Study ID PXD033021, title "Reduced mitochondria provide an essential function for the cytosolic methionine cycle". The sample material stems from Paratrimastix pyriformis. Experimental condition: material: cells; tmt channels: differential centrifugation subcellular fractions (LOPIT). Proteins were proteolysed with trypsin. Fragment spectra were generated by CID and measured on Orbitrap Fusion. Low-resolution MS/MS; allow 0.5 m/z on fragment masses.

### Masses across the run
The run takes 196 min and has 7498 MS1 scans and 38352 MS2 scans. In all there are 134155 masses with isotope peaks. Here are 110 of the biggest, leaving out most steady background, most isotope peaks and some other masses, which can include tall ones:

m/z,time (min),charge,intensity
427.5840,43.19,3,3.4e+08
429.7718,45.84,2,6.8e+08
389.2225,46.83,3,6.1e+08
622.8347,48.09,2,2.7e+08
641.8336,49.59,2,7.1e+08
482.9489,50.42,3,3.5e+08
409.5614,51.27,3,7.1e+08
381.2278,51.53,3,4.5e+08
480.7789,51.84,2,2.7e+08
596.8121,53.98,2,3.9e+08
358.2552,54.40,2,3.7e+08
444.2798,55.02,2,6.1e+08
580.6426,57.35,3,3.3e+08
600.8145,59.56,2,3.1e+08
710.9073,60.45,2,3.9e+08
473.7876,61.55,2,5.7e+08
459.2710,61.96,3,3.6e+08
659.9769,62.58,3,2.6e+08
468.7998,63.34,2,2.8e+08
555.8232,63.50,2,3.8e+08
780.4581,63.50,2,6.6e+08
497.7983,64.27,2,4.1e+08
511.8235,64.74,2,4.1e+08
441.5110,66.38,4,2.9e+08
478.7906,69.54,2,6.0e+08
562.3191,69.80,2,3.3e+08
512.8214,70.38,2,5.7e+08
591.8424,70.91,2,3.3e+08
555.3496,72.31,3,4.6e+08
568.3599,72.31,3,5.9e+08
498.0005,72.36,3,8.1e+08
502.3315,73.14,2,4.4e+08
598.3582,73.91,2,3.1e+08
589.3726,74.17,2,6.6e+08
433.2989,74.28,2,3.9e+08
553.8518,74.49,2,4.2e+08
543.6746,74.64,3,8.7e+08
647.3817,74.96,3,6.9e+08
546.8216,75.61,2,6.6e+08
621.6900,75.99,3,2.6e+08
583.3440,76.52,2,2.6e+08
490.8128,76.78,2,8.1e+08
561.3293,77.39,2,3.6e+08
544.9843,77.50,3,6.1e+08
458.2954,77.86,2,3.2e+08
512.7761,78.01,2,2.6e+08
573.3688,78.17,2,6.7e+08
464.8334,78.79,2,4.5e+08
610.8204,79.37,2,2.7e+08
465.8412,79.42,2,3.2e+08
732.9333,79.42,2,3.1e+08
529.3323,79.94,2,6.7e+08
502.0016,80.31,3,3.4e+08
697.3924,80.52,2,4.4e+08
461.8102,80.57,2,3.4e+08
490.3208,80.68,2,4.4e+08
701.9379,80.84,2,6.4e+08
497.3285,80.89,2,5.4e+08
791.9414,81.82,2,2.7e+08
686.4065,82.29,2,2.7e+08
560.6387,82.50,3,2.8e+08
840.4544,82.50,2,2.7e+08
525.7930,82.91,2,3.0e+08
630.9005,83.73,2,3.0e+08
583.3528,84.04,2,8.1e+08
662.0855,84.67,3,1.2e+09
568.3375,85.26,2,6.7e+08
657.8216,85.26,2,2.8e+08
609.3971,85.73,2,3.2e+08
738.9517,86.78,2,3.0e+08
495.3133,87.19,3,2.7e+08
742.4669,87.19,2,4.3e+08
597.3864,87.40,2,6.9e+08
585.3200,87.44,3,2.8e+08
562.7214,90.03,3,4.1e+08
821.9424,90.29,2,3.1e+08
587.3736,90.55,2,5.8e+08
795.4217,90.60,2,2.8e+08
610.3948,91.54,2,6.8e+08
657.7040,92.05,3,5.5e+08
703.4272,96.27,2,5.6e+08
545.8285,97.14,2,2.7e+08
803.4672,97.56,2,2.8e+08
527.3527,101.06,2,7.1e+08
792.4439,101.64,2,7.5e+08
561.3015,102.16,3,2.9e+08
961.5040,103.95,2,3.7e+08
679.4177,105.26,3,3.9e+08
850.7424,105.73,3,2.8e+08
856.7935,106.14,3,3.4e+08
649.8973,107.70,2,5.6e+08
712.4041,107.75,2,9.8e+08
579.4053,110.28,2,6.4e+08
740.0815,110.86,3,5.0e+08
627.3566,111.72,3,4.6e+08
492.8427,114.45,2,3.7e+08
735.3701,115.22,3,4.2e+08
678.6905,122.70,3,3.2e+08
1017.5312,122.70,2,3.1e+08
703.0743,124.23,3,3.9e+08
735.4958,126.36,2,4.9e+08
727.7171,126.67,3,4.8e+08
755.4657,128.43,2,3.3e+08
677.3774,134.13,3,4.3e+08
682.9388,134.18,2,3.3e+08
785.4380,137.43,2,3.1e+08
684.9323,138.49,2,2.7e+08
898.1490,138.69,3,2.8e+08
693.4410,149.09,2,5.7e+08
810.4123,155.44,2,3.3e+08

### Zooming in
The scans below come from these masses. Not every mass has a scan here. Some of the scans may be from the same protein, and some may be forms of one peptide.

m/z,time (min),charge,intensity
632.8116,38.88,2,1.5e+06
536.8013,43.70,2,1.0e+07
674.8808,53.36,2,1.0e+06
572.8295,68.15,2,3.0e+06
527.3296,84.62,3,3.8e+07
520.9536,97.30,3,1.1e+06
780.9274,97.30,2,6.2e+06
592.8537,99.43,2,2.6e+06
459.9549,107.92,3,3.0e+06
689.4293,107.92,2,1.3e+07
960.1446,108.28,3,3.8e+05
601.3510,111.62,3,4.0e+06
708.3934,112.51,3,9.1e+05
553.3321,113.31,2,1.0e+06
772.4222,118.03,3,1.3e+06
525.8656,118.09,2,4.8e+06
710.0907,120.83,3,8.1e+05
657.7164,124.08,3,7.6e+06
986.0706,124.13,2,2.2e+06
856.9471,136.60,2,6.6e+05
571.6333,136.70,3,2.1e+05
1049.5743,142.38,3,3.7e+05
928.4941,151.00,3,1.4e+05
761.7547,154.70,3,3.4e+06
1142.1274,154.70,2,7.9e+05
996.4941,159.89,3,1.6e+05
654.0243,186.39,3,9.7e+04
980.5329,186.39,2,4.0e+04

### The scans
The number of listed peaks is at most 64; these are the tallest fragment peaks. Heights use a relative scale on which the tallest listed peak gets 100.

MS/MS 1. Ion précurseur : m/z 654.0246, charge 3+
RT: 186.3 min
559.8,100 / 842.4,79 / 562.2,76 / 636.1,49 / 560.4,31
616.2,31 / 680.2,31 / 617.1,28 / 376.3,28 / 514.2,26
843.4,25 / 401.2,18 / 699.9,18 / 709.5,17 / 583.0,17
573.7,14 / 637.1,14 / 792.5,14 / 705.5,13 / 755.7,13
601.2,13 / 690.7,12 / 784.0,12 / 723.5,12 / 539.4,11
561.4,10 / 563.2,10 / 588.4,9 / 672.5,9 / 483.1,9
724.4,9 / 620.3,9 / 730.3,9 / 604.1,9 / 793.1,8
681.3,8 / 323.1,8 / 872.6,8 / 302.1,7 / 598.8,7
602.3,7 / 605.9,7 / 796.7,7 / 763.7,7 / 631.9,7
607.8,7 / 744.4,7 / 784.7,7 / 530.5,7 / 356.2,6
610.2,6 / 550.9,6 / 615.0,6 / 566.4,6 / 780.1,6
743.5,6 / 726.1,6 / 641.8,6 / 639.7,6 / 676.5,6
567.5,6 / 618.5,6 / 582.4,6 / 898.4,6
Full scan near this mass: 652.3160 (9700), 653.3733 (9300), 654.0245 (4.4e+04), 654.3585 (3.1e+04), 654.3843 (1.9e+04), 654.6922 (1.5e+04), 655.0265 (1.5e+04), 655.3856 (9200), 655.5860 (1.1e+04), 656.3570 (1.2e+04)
Matches:
1) (ac)-MQVLSQLPGPASFWK(tmt) (confidence 99%)
Fragment ions:
376.3  y1+
562.2  y2+
709.5  y3+
559.8  y8++
616.2  y9++
680.2  y10++
302.1  b2+
401.2  b3+
514.2  b4+
601.2  b5+
842.4  b7+
583.0  b11++
699.9  b13++
793.1  b14++
784.0  b14-H2O++
563.2  y2+ M+1
843.4  b7+ M+1

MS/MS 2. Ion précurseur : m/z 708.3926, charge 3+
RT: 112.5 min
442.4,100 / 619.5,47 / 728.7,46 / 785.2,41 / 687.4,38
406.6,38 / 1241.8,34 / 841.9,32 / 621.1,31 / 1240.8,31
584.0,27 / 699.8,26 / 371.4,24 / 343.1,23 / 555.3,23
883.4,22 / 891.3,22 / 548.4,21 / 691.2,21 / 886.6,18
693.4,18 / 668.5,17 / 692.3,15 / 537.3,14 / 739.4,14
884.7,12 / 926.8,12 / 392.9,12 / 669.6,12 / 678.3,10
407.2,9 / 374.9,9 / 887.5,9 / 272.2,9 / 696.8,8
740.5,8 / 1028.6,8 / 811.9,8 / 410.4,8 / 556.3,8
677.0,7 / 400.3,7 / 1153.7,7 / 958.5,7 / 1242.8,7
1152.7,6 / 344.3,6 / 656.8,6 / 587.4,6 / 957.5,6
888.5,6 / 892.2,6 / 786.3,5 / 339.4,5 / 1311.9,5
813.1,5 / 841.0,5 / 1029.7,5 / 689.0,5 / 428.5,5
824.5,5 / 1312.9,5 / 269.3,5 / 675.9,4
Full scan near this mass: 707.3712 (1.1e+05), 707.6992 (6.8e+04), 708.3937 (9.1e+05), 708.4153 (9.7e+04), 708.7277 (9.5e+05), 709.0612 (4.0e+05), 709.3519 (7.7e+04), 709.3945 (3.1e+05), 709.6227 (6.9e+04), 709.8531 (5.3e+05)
Matches:
1) (tmt)-VAHM(ox)GAAPDAAFALLVAPR (confidence 99%)
Fragment ions:
272.2  y2+
343.1  y3+
442.4  y4+
555.3  y5+
668.5  y6+
739.4  y7+
886.6  y8+
957.5  y9+
1028.6  y10+
1240.8  y12+
621.1  y12++
400.3  b2+
537.3  b3+
371.4  b5++
406.6  b6++
883.4  b7+
548.4  b9++
584.0  b10++
619.5  b11++
728.7  b13++
785.2  b14++
841.9  b15++
891.3  b16++
926.8  b17++
556.3  y5+ M+1
740.5  y7+ M+1
887.5  y8+ M+1
1029.7  y10+ M+1

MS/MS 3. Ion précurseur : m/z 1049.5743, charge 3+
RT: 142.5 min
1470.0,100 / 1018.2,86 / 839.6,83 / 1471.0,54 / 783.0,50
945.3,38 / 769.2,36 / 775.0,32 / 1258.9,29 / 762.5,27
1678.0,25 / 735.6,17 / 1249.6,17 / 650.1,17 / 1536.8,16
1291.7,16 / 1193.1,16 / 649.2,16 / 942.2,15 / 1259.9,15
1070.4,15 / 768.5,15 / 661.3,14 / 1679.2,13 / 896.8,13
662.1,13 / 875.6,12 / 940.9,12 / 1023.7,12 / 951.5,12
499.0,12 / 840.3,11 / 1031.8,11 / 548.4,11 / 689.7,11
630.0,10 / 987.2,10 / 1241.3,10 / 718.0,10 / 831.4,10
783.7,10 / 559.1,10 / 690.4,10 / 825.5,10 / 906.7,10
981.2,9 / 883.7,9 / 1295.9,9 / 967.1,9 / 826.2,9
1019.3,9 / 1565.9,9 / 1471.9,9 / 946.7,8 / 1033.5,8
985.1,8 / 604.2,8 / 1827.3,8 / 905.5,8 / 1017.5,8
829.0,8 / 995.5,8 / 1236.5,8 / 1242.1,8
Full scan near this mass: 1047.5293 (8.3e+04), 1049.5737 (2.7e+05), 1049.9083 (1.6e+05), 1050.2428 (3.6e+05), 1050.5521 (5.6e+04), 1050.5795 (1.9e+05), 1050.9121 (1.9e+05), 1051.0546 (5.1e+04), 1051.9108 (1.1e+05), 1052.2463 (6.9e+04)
Matches:
1) (tmt)-LSEPINWHN(deam)GWLPNPQSALLTTAK(tmt) (confidence 70%)
2) (tmt)-LSEPIN(deam)WHNGWLPNPQSALLTTAK(tmt) (confidence 20%)
Localization is not certain.
Fragment ions (top candidate):
548.4  y3+
762.5  y5+
875.6  y6+
946.7  y7+
1033.5  y8+
1258.9  y10+
630.0  y10++
1470.0  y12+
735.6  y12++
906.7  y22+++
883.7  b6+
604.2  b8++
661.3  b9++
783.0  b11++
1678.0  b12+
839.6  b12++
945.3  b14++
1193.1  b19++
1249.6  b20++
1536.8  a11+
1259.9  y10+ M+1
1471.0  y12+ M+1

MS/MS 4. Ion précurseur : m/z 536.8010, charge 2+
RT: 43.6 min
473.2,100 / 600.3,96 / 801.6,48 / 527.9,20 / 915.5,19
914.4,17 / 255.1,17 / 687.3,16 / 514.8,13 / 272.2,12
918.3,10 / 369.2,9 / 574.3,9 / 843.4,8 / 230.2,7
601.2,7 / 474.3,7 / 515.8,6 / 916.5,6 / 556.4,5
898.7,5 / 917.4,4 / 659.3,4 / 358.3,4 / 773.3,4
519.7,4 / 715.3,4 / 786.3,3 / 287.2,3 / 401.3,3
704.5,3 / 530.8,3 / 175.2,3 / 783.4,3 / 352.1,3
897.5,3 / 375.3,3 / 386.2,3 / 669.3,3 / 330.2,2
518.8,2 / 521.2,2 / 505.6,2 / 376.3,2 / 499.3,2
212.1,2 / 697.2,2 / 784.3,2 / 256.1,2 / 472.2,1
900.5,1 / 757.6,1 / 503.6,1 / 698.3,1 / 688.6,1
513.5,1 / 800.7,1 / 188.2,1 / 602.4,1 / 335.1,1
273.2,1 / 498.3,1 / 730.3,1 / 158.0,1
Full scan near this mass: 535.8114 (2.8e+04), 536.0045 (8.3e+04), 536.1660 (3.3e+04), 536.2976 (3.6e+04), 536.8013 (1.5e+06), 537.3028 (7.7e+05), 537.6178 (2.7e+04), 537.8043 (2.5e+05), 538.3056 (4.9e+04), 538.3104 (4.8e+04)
Matches:
1) (tmt)-GADTINPR (confidence 99%)
Fragment ions:
175.2  y1+
272.2  y2+
386.2  y3+
499.3  y4+
600.3  y5+
715.3  y6+
786.3  y7+
287.2  b1+
473.2  b3+
574.3  b4+
687.3  b5+
801.6  b6+
255.1  y2-NH3+
369.2  y3-NH3+
556.4  b4-H2O+
669.3  b5-H2O+
783.4  b6-H2O+
330.2  a2+
527.9  p-H2O++
474.3  b3+ M+1
601.2  y5+ M+1
784.3  b6-H2O+ M+1

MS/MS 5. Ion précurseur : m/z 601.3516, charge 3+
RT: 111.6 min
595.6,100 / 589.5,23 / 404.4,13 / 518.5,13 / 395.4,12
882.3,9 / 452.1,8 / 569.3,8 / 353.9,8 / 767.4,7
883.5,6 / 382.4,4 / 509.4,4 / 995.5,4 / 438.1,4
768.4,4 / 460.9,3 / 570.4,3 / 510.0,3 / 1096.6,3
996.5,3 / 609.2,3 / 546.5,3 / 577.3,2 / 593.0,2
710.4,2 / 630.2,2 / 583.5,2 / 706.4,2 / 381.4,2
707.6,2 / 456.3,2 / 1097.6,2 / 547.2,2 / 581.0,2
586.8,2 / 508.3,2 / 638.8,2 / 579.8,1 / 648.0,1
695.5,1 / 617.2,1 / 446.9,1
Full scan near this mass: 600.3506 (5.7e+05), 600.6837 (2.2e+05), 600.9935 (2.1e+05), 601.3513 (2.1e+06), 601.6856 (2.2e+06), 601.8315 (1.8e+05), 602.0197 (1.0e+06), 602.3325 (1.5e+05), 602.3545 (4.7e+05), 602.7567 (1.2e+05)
Matches:
1) (tmt)-ILLHTLDGTTLGYR (confidence 99%)
Fragment ions:
609.2  y5+
710.4  y6+
767.4  y7+
882.3  y8+
995.5  y9+
1096.6  y10+
456.3  b2+
569.3  b3+
706.4  b4+
353.9  b4++
404.4  b5++
460.9  b6++
518.5  b7++
509.4  b7-H2O++
395.4  b5-H2O++ or y3+
595.6  p-H2O+++
570.4  b3+ M+1
768.4  y7+ M+1
883.5  y8+ M+1
996.5  y9+ M+1
1097.6  y10+ M+1

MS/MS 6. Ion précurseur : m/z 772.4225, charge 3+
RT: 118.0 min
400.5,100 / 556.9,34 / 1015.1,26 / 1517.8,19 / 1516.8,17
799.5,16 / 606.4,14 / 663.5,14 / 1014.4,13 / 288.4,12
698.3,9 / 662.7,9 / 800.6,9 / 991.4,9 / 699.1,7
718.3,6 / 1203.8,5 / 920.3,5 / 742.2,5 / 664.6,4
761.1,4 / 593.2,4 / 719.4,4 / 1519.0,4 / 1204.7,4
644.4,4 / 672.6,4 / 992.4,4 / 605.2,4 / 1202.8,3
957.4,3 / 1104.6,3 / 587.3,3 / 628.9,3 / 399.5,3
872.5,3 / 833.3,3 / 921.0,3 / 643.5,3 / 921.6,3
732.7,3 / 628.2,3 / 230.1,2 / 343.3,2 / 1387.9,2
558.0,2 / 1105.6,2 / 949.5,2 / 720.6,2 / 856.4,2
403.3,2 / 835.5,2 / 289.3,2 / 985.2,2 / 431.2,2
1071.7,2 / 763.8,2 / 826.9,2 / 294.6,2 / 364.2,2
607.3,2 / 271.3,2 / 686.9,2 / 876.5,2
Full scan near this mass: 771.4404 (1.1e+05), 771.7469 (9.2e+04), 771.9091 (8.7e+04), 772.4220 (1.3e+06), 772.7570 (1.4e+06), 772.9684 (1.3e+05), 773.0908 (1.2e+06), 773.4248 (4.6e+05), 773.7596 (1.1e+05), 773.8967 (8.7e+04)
Matches:
1) (tmt)-K(tmt)PDPTDVLASDLSDDLR (confidence 99%)
Fragment ions:
288.4  y2+
403.3  y3+
605.2  y5+
718.3  y6+
833.3  y7+
920.3  y8+
991.4  y9+
1104.6  y10+
1203.8  y11+
1516.8  y14+
400.5  b3++
556.9  b6++
606.4  b7++
662.7  b8++
698.3  b9++
742.2  b10++
1014.4  b15++
799.5  b3+ or b11++
992.4  y9+ M+1
1105.6  y10+ M+1
1204.7  y11+ M+1
1517.8  y14+ M+1

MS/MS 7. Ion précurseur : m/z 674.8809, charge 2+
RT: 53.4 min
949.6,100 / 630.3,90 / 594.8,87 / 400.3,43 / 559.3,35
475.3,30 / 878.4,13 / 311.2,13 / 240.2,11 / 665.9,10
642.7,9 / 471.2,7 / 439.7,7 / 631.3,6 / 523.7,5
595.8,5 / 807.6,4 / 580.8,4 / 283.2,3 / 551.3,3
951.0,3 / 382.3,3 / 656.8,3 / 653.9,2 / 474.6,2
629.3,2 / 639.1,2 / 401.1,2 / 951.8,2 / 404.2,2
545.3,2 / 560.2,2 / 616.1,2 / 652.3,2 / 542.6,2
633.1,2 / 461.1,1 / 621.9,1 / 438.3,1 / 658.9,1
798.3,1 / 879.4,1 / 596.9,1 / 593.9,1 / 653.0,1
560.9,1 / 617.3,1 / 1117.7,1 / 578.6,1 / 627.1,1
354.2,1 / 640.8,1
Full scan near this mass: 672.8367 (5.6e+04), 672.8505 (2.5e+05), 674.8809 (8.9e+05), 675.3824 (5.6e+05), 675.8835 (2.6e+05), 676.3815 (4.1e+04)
Matches:
1) (tmt)-AHLQQAAPAAAA (confidence 99%)
Fragment ions:
400.3  y5+
471.2  y6+
551.3  b3+
807.6  b5+
878.4  b6+
439.7  b6++
949.6  b7+
475.3  b7++
559.3  b9++
594.8  b10++
630.3  b11++
382.3  y5-H2O+
665.9  p-H2O++
401.1  y5+ M+1
879.4  b6+ M+1

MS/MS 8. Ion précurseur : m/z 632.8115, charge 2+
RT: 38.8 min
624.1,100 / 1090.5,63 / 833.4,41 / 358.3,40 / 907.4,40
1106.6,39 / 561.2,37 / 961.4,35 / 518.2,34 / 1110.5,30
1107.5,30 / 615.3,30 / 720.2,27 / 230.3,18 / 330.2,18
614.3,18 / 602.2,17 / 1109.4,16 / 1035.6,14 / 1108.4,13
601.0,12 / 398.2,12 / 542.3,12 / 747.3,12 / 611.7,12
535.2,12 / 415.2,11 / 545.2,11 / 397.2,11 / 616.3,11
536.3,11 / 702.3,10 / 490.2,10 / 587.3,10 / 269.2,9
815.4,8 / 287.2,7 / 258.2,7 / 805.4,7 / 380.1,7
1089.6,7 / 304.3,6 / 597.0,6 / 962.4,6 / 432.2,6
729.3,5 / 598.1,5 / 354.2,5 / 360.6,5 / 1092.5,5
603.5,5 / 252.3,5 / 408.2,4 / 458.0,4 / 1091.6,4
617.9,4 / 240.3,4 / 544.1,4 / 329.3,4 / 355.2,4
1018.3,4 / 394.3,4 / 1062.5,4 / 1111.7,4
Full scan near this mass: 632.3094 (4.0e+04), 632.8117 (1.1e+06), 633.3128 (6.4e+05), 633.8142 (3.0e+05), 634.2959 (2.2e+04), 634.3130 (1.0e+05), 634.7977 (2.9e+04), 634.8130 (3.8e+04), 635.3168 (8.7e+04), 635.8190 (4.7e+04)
Matches:
1) (tmt)-QC(cam)DSLQER (confidence 99%)
Fragment ions:
304.3  y2+
432.2  y3+
545.2  y4+
747.3  y6+
907.4  y7+
358.3  b1+
518.2  b2+
720.2  b4+
833.4  b5+
961.4  b6+
1090.5  b7+
415.2  y3-NH3+
614.3  y5-H2O+
729.3  y6-H2O+
702.3  b4-H2O+
815.4  b5-H2O+
330.2  a1+
490.2  a2+
805.4  a5+
1062.5  a7+
615.3  b3-H2O+ or y5-NH3+
624.1  p-H2O++
962.4  b6+ M+1
1091.6  b7+ M+1

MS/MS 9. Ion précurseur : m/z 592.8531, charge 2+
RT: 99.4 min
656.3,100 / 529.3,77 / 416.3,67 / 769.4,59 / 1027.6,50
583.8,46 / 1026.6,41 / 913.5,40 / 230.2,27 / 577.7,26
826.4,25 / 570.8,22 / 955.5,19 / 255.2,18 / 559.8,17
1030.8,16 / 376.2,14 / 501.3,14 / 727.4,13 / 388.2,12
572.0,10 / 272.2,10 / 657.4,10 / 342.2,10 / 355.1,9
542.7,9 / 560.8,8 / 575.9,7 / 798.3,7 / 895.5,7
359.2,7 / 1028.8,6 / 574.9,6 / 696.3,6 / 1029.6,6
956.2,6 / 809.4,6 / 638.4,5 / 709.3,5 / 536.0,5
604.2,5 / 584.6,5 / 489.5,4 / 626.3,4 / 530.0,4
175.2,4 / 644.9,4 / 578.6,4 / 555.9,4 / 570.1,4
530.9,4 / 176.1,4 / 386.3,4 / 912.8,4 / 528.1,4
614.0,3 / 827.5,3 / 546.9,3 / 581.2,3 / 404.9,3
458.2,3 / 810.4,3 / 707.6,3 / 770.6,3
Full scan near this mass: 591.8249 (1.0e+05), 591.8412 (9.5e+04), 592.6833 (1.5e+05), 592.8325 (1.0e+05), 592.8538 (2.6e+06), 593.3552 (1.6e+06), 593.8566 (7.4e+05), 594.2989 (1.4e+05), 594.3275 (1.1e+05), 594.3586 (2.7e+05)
Matches:
1) (tmt)-WLPTVSPR (confidence 99%)
Fragment ions:
175.2  y1+
272.2  y2+
359.2  y3+
458.2  y4+
656.3  y6+
769.4  y7+
416.3  b1+
529.3  b2+
626.3  b3+
727.4  b4+
826.4  b5+
913.5  b6+
255.2  y2-NH3+
342.2  y3-NH3+
376.2  y7-H2O++
895.5  b6-H2O+
388.2  a1+
501.3  a2+
583.8  p-H2O++
657.4  y6+ M+1
770.6  y7+ M+1
827.5  b5+ M+1

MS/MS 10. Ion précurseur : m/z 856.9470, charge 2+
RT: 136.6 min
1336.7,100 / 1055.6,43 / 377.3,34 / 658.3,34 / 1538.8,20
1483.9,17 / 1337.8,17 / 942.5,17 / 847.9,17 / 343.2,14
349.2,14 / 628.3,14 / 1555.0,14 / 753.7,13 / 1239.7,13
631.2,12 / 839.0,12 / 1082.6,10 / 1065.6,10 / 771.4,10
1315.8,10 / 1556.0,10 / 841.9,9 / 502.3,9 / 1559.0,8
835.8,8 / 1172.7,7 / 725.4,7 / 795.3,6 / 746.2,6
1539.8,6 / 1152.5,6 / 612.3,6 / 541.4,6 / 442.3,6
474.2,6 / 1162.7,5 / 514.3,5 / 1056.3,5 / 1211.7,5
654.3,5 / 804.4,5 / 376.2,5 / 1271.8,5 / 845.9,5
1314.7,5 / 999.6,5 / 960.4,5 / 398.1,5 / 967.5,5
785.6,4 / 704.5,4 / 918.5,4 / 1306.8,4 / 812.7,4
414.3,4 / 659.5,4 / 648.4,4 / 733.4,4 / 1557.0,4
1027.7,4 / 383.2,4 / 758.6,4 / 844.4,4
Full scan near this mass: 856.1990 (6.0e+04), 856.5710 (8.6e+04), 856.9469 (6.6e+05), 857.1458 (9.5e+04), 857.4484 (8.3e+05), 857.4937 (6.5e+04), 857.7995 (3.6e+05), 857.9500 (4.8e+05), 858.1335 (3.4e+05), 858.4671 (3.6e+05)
Matches:
1) (tmt)-FPSSFFLPSPSDR (confidence 99%)
Fragment ions:
658.3  y6+
771.4  y7+
918.5  y8+
1065.6  y9+
648.4  b4+
942.5  b6+
1055.6  b7+
1538.8  b12+
349.2  a1+
1211.7  a9+
377.3  b1+ or y3+
1239.7  b9+ or y11+
1336.7  y12+ or b10+
847.9  p-H2O++
1539.8  b12+ M+1

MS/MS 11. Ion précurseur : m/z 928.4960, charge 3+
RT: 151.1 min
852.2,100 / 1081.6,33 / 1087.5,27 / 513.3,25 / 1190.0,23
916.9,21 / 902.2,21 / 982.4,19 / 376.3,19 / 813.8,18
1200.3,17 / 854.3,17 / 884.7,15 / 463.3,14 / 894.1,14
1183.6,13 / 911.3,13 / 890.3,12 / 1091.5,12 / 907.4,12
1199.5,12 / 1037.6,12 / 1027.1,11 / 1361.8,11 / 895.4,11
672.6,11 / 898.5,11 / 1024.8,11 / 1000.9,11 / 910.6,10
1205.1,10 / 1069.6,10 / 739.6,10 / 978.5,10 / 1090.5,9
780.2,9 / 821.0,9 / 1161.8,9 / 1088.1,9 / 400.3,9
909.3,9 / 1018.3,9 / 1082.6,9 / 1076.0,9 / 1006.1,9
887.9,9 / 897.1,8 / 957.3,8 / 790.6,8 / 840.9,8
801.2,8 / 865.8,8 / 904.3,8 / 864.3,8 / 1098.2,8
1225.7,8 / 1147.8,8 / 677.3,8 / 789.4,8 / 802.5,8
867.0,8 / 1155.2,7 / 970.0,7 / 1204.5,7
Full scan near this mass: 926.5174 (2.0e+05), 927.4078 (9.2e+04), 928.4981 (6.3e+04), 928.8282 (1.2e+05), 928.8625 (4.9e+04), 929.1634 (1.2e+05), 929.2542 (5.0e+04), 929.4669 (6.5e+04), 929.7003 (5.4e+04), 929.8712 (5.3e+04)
Matches:
1) (tmt)-AVLPFM(ox)QDTIQNVVQDEFSK(tmt) (confidence 99%)
Fragment ions:
376.3  y1+
463.3  y2+
854.3  y5+
982.4  y6+
1081.6  y7+
400.3  b2+
513.3  b3+
1147.8  b8+
1361.8  b10+
802.5  b12++
852.2  b13++
1204.5  b19++
672.6  b10-H2O++
1087.5  y16++ or b17++
1082.6  y7+ M+1

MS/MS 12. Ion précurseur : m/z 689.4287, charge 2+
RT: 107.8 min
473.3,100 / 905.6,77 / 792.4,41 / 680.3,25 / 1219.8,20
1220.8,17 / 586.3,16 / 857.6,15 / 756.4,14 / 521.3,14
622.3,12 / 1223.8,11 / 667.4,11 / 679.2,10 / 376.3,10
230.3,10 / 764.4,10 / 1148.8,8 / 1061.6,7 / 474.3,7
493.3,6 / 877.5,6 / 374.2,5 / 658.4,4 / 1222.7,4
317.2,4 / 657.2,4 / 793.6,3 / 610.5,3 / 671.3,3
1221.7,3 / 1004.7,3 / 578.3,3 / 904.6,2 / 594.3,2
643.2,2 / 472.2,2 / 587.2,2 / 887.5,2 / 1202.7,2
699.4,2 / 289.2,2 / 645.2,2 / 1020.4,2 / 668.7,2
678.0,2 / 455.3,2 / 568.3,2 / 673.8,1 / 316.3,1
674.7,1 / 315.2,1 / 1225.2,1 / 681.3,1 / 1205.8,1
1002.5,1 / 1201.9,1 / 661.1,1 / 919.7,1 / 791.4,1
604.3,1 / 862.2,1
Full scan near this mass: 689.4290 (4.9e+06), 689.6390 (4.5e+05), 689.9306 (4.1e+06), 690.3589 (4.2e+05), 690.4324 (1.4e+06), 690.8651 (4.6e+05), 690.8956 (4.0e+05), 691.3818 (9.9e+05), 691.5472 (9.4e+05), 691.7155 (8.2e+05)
Matches:
1) (tmt)-SGFTGLLPK(tmt) (confidence 99%)
Fragment ions:
376.3  y1+
473.3  y2+
586.3  y3+
756.4  y5+
857.6  y6+
1004.7  y7+
1061.6  y8+
317.2  b1+
374.2  b2+
521.3  b3+
622.3  b4+
679.2  b5+
792.4  b6+
905.6  b7+
1002.5  b8+
493.3  a3+
594.3  a4+
764.4  a6+
877.5  a7+
680.3  p-H2O++
474.3  y2+ M+1
587.2  y3+ M+1
793.6  b6+ M+1

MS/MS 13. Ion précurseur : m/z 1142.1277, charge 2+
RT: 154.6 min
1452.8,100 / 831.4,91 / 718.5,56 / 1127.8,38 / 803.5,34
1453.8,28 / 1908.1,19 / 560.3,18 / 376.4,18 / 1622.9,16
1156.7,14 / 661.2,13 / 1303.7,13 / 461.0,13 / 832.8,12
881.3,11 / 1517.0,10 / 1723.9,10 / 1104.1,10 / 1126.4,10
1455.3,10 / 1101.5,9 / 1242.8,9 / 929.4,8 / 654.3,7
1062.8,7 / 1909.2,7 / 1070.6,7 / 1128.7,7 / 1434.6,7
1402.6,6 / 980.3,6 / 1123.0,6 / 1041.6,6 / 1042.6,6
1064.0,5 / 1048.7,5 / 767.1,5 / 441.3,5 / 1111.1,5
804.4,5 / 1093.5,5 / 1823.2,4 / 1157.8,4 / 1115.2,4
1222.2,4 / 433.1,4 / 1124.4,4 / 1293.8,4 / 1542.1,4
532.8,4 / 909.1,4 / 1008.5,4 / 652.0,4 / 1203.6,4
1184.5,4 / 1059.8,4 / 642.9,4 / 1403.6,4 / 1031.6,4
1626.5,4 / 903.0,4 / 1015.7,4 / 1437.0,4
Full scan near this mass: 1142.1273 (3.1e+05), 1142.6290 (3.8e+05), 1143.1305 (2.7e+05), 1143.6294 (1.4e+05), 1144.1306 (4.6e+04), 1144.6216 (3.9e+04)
Matches:
1) (tmt)-AC(cam)VTGLPLDFVNLYDK(tmt) (confidence 99%)
Fragment ions:
376.4  y1+
654.3  y3+
881.3  y5+
1127.8  y7+
1242.8  y8+
1452.8  y10+
1622.9  y12+
1723.9  y13+
1823.2  y14+
461.0  b2+
560.3  b3+
661.2  b4+
718.5  b5+
831.4  b6+
1041.6  b8+
1156.7  b9+
1303.7  b10+
1517.0  b12+
1908.1  b15+
433.1  a2+
803.5  a6+
1157.8  b9+ M+1
1453.8  y10+ M+1
1909.2  b15+ M+1

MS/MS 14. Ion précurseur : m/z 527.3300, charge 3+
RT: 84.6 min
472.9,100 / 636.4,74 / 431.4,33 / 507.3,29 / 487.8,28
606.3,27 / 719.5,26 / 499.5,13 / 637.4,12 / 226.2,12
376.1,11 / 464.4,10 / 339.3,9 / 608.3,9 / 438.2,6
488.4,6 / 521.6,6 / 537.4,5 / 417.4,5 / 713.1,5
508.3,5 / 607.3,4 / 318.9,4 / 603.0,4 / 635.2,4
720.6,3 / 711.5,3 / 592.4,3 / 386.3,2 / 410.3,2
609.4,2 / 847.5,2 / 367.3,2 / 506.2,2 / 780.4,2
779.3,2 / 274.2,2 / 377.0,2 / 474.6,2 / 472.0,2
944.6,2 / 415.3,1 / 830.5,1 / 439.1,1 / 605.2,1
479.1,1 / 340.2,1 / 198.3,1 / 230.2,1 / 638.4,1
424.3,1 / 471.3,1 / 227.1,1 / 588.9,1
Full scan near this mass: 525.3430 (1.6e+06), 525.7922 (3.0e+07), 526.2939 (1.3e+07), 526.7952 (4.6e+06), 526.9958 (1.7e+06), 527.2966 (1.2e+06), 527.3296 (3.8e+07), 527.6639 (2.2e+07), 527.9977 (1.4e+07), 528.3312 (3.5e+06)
Matches:
1) (tmt)-GVLHPQLVMK(tmt) (confidence 99%)
Fragment ions:
376.1  y1+
507.3  y2+
606.3  y3+
719.5  y4+
847.5  y5+
472.9  y6++
386.3  b2+
499.5  b3+
636.4  b4+
318.9  b4++
431.4  b6++
487.8  b7++
537.4  b8++
603.0  b9++
464.4  y6-NH3++
377.0  y1+ M+1
508.3  y2+ M+1
607.3  y3+ M+1
637.4  b4+ M+1
720.6  y4+ M+1

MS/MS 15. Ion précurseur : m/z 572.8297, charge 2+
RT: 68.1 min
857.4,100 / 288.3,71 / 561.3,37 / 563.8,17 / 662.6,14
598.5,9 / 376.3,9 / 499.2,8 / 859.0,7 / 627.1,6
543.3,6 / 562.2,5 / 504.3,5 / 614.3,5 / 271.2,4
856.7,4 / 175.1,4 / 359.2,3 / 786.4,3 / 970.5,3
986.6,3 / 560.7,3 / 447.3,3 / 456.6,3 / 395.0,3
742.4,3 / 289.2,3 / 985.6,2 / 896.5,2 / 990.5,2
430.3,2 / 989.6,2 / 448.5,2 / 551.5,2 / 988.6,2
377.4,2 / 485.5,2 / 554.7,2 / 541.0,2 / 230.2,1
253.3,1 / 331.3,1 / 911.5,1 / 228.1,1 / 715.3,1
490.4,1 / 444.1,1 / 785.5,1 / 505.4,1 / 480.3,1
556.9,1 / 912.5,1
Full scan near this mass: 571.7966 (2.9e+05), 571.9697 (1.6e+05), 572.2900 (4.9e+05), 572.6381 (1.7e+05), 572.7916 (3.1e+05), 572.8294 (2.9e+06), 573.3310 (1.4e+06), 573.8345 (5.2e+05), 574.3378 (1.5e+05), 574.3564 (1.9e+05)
Matches:
1) (tmt)-EALAQDLR (confidence 99%)
Fragment ions:
175.1  y1+
288.3  y2+
786.4  y7+
359.2  b1+
430.3  b2+
543.3  b3+
614.3  b4+
742.4  b5+
857.4  b6+
970.5  b7+
271.2  y2-NH3+
563.8  p-H2O++

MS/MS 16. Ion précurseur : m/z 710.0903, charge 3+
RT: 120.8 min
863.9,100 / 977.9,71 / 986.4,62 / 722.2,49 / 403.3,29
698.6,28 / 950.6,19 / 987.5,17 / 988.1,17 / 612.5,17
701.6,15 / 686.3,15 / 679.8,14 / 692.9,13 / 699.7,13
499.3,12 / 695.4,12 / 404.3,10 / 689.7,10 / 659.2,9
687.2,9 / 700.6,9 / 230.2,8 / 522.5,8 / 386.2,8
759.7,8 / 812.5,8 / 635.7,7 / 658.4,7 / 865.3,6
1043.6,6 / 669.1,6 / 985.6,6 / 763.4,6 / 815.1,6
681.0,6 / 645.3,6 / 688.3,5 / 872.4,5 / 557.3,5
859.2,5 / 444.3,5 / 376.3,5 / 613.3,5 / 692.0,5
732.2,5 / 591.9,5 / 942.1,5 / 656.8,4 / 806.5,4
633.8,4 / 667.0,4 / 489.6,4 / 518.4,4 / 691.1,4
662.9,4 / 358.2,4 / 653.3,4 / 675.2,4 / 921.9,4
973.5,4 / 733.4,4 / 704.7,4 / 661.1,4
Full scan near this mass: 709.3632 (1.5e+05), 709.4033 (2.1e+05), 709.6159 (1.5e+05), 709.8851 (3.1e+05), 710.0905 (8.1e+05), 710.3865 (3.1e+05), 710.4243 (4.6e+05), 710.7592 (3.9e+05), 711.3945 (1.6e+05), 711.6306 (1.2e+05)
Matches:
1) (tmt)-GVLLSIC(cam)IK(tmt)PADIDR (confidence 99%)
Fragment ions:
403.3  y3+
518.4  y4+
686.3  y6+
1043.6  y7+
522.5  y7++
659.2  y9++
499.3  b3+
612.5  b4+
812.5  b6+
722.2  b9++
863.9  b12++
977.9  b14++
358.2  a2+
386.2  b2+ or y3-NH3+
404.3  y3+ M+1
613.3  b4+ M+1

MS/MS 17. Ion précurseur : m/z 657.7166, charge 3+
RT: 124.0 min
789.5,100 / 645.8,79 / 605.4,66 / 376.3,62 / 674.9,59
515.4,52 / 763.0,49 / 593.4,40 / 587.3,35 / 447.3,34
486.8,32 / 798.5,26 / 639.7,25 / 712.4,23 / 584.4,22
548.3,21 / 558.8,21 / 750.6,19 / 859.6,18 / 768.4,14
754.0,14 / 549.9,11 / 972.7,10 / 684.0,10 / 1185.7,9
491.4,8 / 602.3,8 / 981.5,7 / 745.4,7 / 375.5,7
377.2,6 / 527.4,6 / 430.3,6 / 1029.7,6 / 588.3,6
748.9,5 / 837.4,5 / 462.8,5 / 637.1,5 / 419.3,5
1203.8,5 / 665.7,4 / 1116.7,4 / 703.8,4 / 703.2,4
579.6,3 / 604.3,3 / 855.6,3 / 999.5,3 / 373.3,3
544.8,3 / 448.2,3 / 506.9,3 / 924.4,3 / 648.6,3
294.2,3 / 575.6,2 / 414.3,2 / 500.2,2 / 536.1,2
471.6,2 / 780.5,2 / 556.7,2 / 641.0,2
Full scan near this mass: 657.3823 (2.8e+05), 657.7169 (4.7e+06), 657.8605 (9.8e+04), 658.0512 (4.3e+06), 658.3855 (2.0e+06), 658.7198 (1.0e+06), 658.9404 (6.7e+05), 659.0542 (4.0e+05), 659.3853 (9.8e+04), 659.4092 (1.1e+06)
Matches:
1) (tmt)-AIIFANLGSSYGTAK(tmt) (confidence 99%)
Fragment ions:
376.3  y1+
447.3  y2+
548.3  y3+
605.4  y4+
768.4  y5+
855.6  y6+
999.5  y8+
500.2  y8++
414.3  b2+
527.4  b3+
745.4  b5+
859.6  b6+
972.7  b7+
486.8  b7++
1029.7  b8+
515.4  b8++
1116.7  b9+
558.8  b9++
1203.8  b10+
684.0  b11++
712.4  b12++
763.0  b13++
798.5  b14++
750.6  y5-H2O+
837.4  y6-H2O+
491.4  y8-H2O++
549.9  b9-H2O++
1185.7  b10-H2O+
593.4  b10-H2O++
674.9  b11-H2O++
754.0  b13-H2O++
789.5  b14-H2O++
377.2  y1+ M+1
448.2  y2+ M+1

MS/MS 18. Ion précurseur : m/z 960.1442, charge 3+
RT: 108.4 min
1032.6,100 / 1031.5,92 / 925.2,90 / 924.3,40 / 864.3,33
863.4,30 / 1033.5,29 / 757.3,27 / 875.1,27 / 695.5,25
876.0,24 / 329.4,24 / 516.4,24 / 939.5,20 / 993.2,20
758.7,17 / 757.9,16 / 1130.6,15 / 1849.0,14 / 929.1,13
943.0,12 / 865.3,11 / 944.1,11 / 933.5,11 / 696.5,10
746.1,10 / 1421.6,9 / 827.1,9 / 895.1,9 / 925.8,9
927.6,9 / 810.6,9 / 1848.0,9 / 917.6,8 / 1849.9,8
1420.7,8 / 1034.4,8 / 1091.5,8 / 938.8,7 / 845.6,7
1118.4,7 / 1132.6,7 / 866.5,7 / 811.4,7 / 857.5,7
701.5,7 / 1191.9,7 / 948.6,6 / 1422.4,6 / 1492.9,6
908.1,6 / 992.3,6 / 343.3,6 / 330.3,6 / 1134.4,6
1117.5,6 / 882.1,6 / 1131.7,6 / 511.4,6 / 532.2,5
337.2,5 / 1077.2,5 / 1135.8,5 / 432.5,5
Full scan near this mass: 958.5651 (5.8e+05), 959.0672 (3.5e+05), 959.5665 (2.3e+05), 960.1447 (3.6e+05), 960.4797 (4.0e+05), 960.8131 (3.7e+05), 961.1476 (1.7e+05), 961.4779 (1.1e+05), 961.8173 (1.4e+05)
Matches:
1) (tmt)-VPTTEPMMTSDAEEVPAPAPSPAPAR (confidence 90%)
Fragment ions:
343.3  y3+
511.4  y5+
695.5  y7+
863.4  y9+
432.5  y9++
1031.5  y11+
516.4  y11++
1130.6  y12+
882.1  y18++
329.4  b1+
757.3  b5+
746.1  b12++
810.6  b13++
875.1  b14++
1848.0  b15+
924.3  b15++
845.6  y9-H2O+
696.5  y7+ M+1
1131.7  y12+ M+1

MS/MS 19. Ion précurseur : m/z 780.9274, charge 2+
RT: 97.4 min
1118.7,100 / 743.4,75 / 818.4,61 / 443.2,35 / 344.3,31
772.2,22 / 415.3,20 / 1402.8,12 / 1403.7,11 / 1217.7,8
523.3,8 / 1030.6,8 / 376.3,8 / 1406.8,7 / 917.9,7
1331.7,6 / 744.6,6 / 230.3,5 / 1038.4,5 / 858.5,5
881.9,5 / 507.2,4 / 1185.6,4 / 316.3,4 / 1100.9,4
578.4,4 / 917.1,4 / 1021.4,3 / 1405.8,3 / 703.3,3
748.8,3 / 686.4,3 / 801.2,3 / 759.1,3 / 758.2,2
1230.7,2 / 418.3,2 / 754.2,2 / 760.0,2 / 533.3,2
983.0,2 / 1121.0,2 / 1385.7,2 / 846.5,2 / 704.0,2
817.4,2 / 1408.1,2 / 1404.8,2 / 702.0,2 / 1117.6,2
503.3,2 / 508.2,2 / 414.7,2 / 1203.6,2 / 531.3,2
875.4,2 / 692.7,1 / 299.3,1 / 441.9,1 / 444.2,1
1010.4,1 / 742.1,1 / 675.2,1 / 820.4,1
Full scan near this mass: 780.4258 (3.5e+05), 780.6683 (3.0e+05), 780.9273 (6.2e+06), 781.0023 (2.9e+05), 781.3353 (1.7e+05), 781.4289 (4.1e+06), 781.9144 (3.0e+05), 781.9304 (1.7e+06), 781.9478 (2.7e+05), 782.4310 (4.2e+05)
Matches:
1) (tmt)-NVPYDGYFK(tmt) (confidence 99%)
Fragment ions:
376.3  y1+
743.4  y4+
1118.7  y7+
1217.7  y8+
344.3  b1+
443.2  b2+
703.3  b4+
818.4  b5+
1038.4  b7+
1185.6  b8+
316.3  a1+
415.3  a2+
772.2  p-H2O++
444.2  b2+ M+1
744.6  y4+ M+1

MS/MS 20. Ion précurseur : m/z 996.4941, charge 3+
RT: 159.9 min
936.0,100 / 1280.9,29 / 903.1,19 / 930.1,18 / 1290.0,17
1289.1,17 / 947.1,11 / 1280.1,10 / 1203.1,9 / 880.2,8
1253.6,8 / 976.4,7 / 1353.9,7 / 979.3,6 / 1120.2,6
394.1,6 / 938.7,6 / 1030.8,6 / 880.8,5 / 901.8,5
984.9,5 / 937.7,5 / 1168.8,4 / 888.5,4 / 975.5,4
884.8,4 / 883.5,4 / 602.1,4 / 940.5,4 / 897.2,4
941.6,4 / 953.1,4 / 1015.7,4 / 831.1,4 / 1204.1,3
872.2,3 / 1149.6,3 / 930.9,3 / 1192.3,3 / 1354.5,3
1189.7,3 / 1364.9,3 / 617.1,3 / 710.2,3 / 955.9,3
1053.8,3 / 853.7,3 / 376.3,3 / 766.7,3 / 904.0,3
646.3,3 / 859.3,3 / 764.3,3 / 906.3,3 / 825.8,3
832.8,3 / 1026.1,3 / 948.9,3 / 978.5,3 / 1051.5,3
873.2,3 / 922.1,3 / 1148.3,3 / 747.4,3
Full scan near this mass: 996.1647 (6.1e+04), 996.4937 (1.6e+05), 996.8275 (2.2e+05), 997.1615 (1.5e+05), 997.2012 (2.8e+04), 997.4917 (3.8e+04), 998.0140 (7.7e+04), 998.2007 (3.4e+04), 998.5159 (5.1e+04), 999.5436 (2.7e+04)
Matches: none found

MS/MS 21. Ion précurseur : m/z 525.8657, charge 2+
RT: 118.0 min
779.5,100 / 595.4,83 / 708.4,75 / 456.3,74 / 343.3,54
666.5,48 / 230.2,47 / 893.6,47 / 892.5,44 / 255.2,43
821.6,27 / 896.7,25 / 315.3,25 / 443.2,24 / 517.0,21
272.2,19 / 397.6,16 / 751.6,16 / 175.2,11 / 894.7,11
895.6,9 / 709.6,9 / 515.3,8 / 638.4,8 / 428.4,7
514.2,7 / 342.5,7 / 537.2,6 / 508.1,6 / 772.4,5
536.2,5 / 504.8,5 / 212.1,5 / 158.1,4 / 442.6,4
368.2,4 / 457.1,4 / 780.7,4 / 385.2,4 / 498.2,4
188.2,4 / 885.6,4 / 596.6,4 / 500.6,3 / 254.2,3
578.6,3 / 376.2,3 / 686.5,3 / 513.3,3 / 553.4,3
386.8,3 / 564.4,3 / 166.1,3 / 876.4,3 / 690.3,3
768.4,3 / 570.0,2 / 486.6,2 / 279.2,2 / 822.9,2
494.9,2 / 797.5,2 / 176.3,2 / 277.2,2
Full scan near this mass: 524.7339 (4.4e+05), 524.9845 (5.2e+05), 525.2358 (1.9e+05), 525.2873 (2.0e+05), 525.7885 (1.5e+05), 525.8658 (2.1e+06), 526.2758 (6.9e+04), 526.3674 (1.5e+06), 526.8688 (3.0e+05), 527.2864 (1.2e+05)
Matches:
1) (tmt)-ILPLIPR (confidence 99%)
Fragment ions:
175.2  y1+
272.2  y2+
385.2  y3+
595.4  y5+
708.4  y6+
343.3  b1+
456.3  b2+
553.4  b3+
666.5  b4+
779.5  b5+
158.1  y1-NH3+
254.2  y2-H2O+
368.2  y3-NH3+
315.3  a1+
428.4  a2+
638.4  a4+
751.6  a5+
517.0  p-H2O++
457.1  b2+ M+1
709.6  y6+ M+1

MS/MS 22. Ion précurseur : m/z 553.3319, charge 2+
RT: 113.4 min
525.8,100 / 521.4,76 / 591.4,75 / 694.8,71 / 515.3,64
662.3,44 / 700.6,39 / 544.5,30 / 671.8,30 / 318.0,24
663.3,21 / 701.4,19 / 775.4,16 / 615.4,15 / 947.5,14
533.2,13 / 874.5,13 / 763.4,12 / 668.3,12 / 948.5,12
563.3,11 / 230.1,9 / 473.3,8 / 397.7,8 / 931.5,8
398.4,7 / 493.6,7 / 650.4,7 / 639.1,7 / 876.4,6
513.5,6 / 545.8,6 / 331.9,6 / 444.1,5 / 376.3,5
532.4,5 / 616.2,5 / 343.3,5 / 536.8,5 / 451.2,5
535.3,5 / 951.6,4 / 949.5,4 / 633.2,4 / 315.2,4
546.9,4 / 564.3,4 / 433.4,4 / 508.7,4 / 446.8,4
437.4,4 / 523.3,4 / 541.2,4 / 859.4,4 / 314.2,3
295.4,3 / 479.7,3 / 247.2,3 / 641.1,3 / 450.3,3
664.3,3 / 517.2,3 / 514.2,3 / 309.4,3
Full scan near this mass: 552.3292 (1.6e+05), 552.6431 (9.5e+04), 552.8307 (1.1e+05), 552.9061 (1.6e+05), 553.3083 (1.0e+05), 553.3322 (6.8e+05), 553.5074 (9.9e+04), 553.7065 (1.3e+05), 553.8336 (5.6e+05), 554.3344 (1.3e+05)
Matches:
1) (tmt)-LGDFLVGR (confidence 99%)
Fragment ions:
591.4  y5+
763.4  y7+
343.3  b1+
515.3  b3+
662.3  b4+
775.4  b5+
874.5  b6+
931.5  b7+
314.2  y3-NH3+
315.2  a1+
544.5  p-H2O++
663.3  b4+ M+1

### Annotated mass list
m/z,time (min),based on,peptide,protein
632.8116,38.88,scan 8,(tmt)-QC(cam)DSLQER,Uncharacterized protein (A0ABQ8USX2)
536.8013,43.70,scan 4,(tmt)-GADTINPR,Mannosyltransferase (A0ABQ8UB77)
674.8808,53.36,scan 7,(tmt)-AHLQQAAPAAAA,Mannosyltransferase (A0ABQ8UB77)
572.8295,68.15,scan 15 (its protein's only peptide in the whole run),(tmt)-EALAQDLR,FF domain-containing protein (A0ABQ8UIQ2) (rests on one peptide)
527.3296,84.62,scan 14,(tmt)-GVLHPQLVMK(tmt),V-type proton ATPase proteolipid subunit (A0ABQ8UAF8)
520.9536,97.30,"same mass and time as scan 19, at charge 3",(tmt)-NVPYDGYFK(tmt),Glycerol-3-phosphate acyltransferase 9 (A0ABQ8UEY5)
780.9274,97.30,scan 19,(tmt)-NVPYDGYFK(tmt),Glycerol-3-phosphate acyltransferase 9 (A0ABQ8UEY5)
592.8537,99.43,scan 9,(tmt)-WLPTVSPR,Mannosyltransferase (A0ABQ8UB77)
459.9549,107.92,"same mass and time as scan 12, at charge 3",(tmt)-SGFTGLLPK(tmt),Mannosyltransferase (A0ABQ8UB77)
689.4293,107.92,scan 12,(tmt)-SGFTGLLPK(tmt),Mannosyltransferase (A0ABQ8UB77)
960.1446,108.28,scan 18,(tmt)-VPTTEPMMTSDAEEVPAPAPSPAPAR,Mannosyltransferase (A0ABQ8UB77)
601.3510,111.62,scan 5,(tmt)-ILLHTLDGTTLGYR,Aminoacyl-histidine dipeptidase (A0ABQ8UM35)
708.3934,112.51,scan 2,(tmt)-VAHM(ox)GAAPDAAFALLVAPR,Aminoacyl-histidine dipeptidase (A0ABQ8UM35)
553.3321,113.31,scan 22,(tmt)-LGDFLVGR,Uncharacterized protein (A0ABQ8USX2)
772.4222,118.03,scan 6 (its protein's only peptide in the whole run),(tmt)-K(tmt)PDPTDVLASDLSDDLR,Uncharacterized protein (A0ABQ8UPE0) (rests on one peptide)
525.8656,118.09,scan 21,(tmt)-ILPLIPR,Uncharacterized protein (A0ABQ8USX2)
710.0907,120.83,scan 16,(tmt)-GVLLSIC(cam)IK(tmt)PADIDR,Uncharacterized protein (A0ABQ8USX2)
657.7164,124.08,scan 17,(tmt)-AIIFANLGSSYGTAK(tmt),V-type proton ATPase proteolipid subunit (A0ABQ8UAF8)
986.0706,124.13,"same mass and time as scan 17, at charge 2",(tmt)-AIIFANLGSSYGTAK(tmt),V-type proton ATPase proteolipid subunit (A0ABQ8UAF8)
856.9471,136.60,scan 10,(tmt)-FPSSFFLPSPSDR,Mannosyltransferase (A0ABQ8UB77)
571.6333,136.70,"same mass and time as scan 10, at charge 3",(tmt)-FPSSFFLPSPSDR,Mannosyltransferase (A0ABQ8UB77)
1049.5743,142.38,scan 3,(tmt)-LSEPINWHN(deam)GWLPNPQSALLTTAK(tmt) (site uncertain),Aminoacyl-histidine dipeptidase (A0ABQ8UM35)
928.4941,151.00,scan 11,(tmt)-AVLPFM(ox)QDTIQNVVQDEFSK(tmt),Glycerol-3-phosphate acyltransferase 9 (A0ABQ8UEY5)
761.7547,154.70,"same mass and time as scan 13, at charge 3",(tmt)-AC(cam)VTGLPLDFVNLYDK(tmt),Uncharacterized protein (A0ABQ8USX2)
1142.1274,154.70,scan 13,(tmt)-AC(cam)VTGLPLDFVNLYDK(tmt),Uncharacterized protein (A0ABQ8USX2)
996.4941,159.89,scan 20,no label,-
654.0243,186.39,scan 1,(ac)-MQVLSQLPGPASFWK(tmt),Aminoacyl-histidine dipeptidase (A0ABQ8UM35)
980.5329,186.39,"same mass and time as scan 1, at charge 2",(ac)-MQVLSQLPGPASFWK(tmt),Aminoacyl-histidine dipeptidase (A0ABQ8UM35)

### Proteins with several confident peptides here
- Scans 1, 2, 3 and 5: 4 peptides of Aminoacyl-histidine dipeptidase (PAPYR_5756, A0ABQ8UM35). These scans cover residues 1-15, 261-274, 348-366 and 469-492 of its 563 residues.
- Scans 4, 7, 9, 10, 12 and 18: 6 peptides of Mannosyltransferase (PAPYR_8194, A0ABQ8UB77). These scans cover residues 361-368, 373-398, 457-468, 488-500, 506-514 and 591-598 of its 641 residues.
- Scans 8, 13, 16, 21 and 22: 5 peptides of Uncharacterized protein (PAPYR_1427, A0ABQ8USX2). These scans cover residues 91-97, 209-216, 650-680 and 787-794 of its 1196 residues.
- Scans 11 and 19: 2 peptides of Glycerol-3-phosphate acyltransferase 9 (PAPYR_8610, A0ABQ8UEY5). These scans cover residues 58-77 and 352-360 of its 591 residues.
- Scans 14 and 17: 2 peptides of V-type proton ATPase proteolipid subunit (PAPYR_8582, A0ABQ8UAF8). These scans cover residues 23-37 and 46-55 of its 161 residues.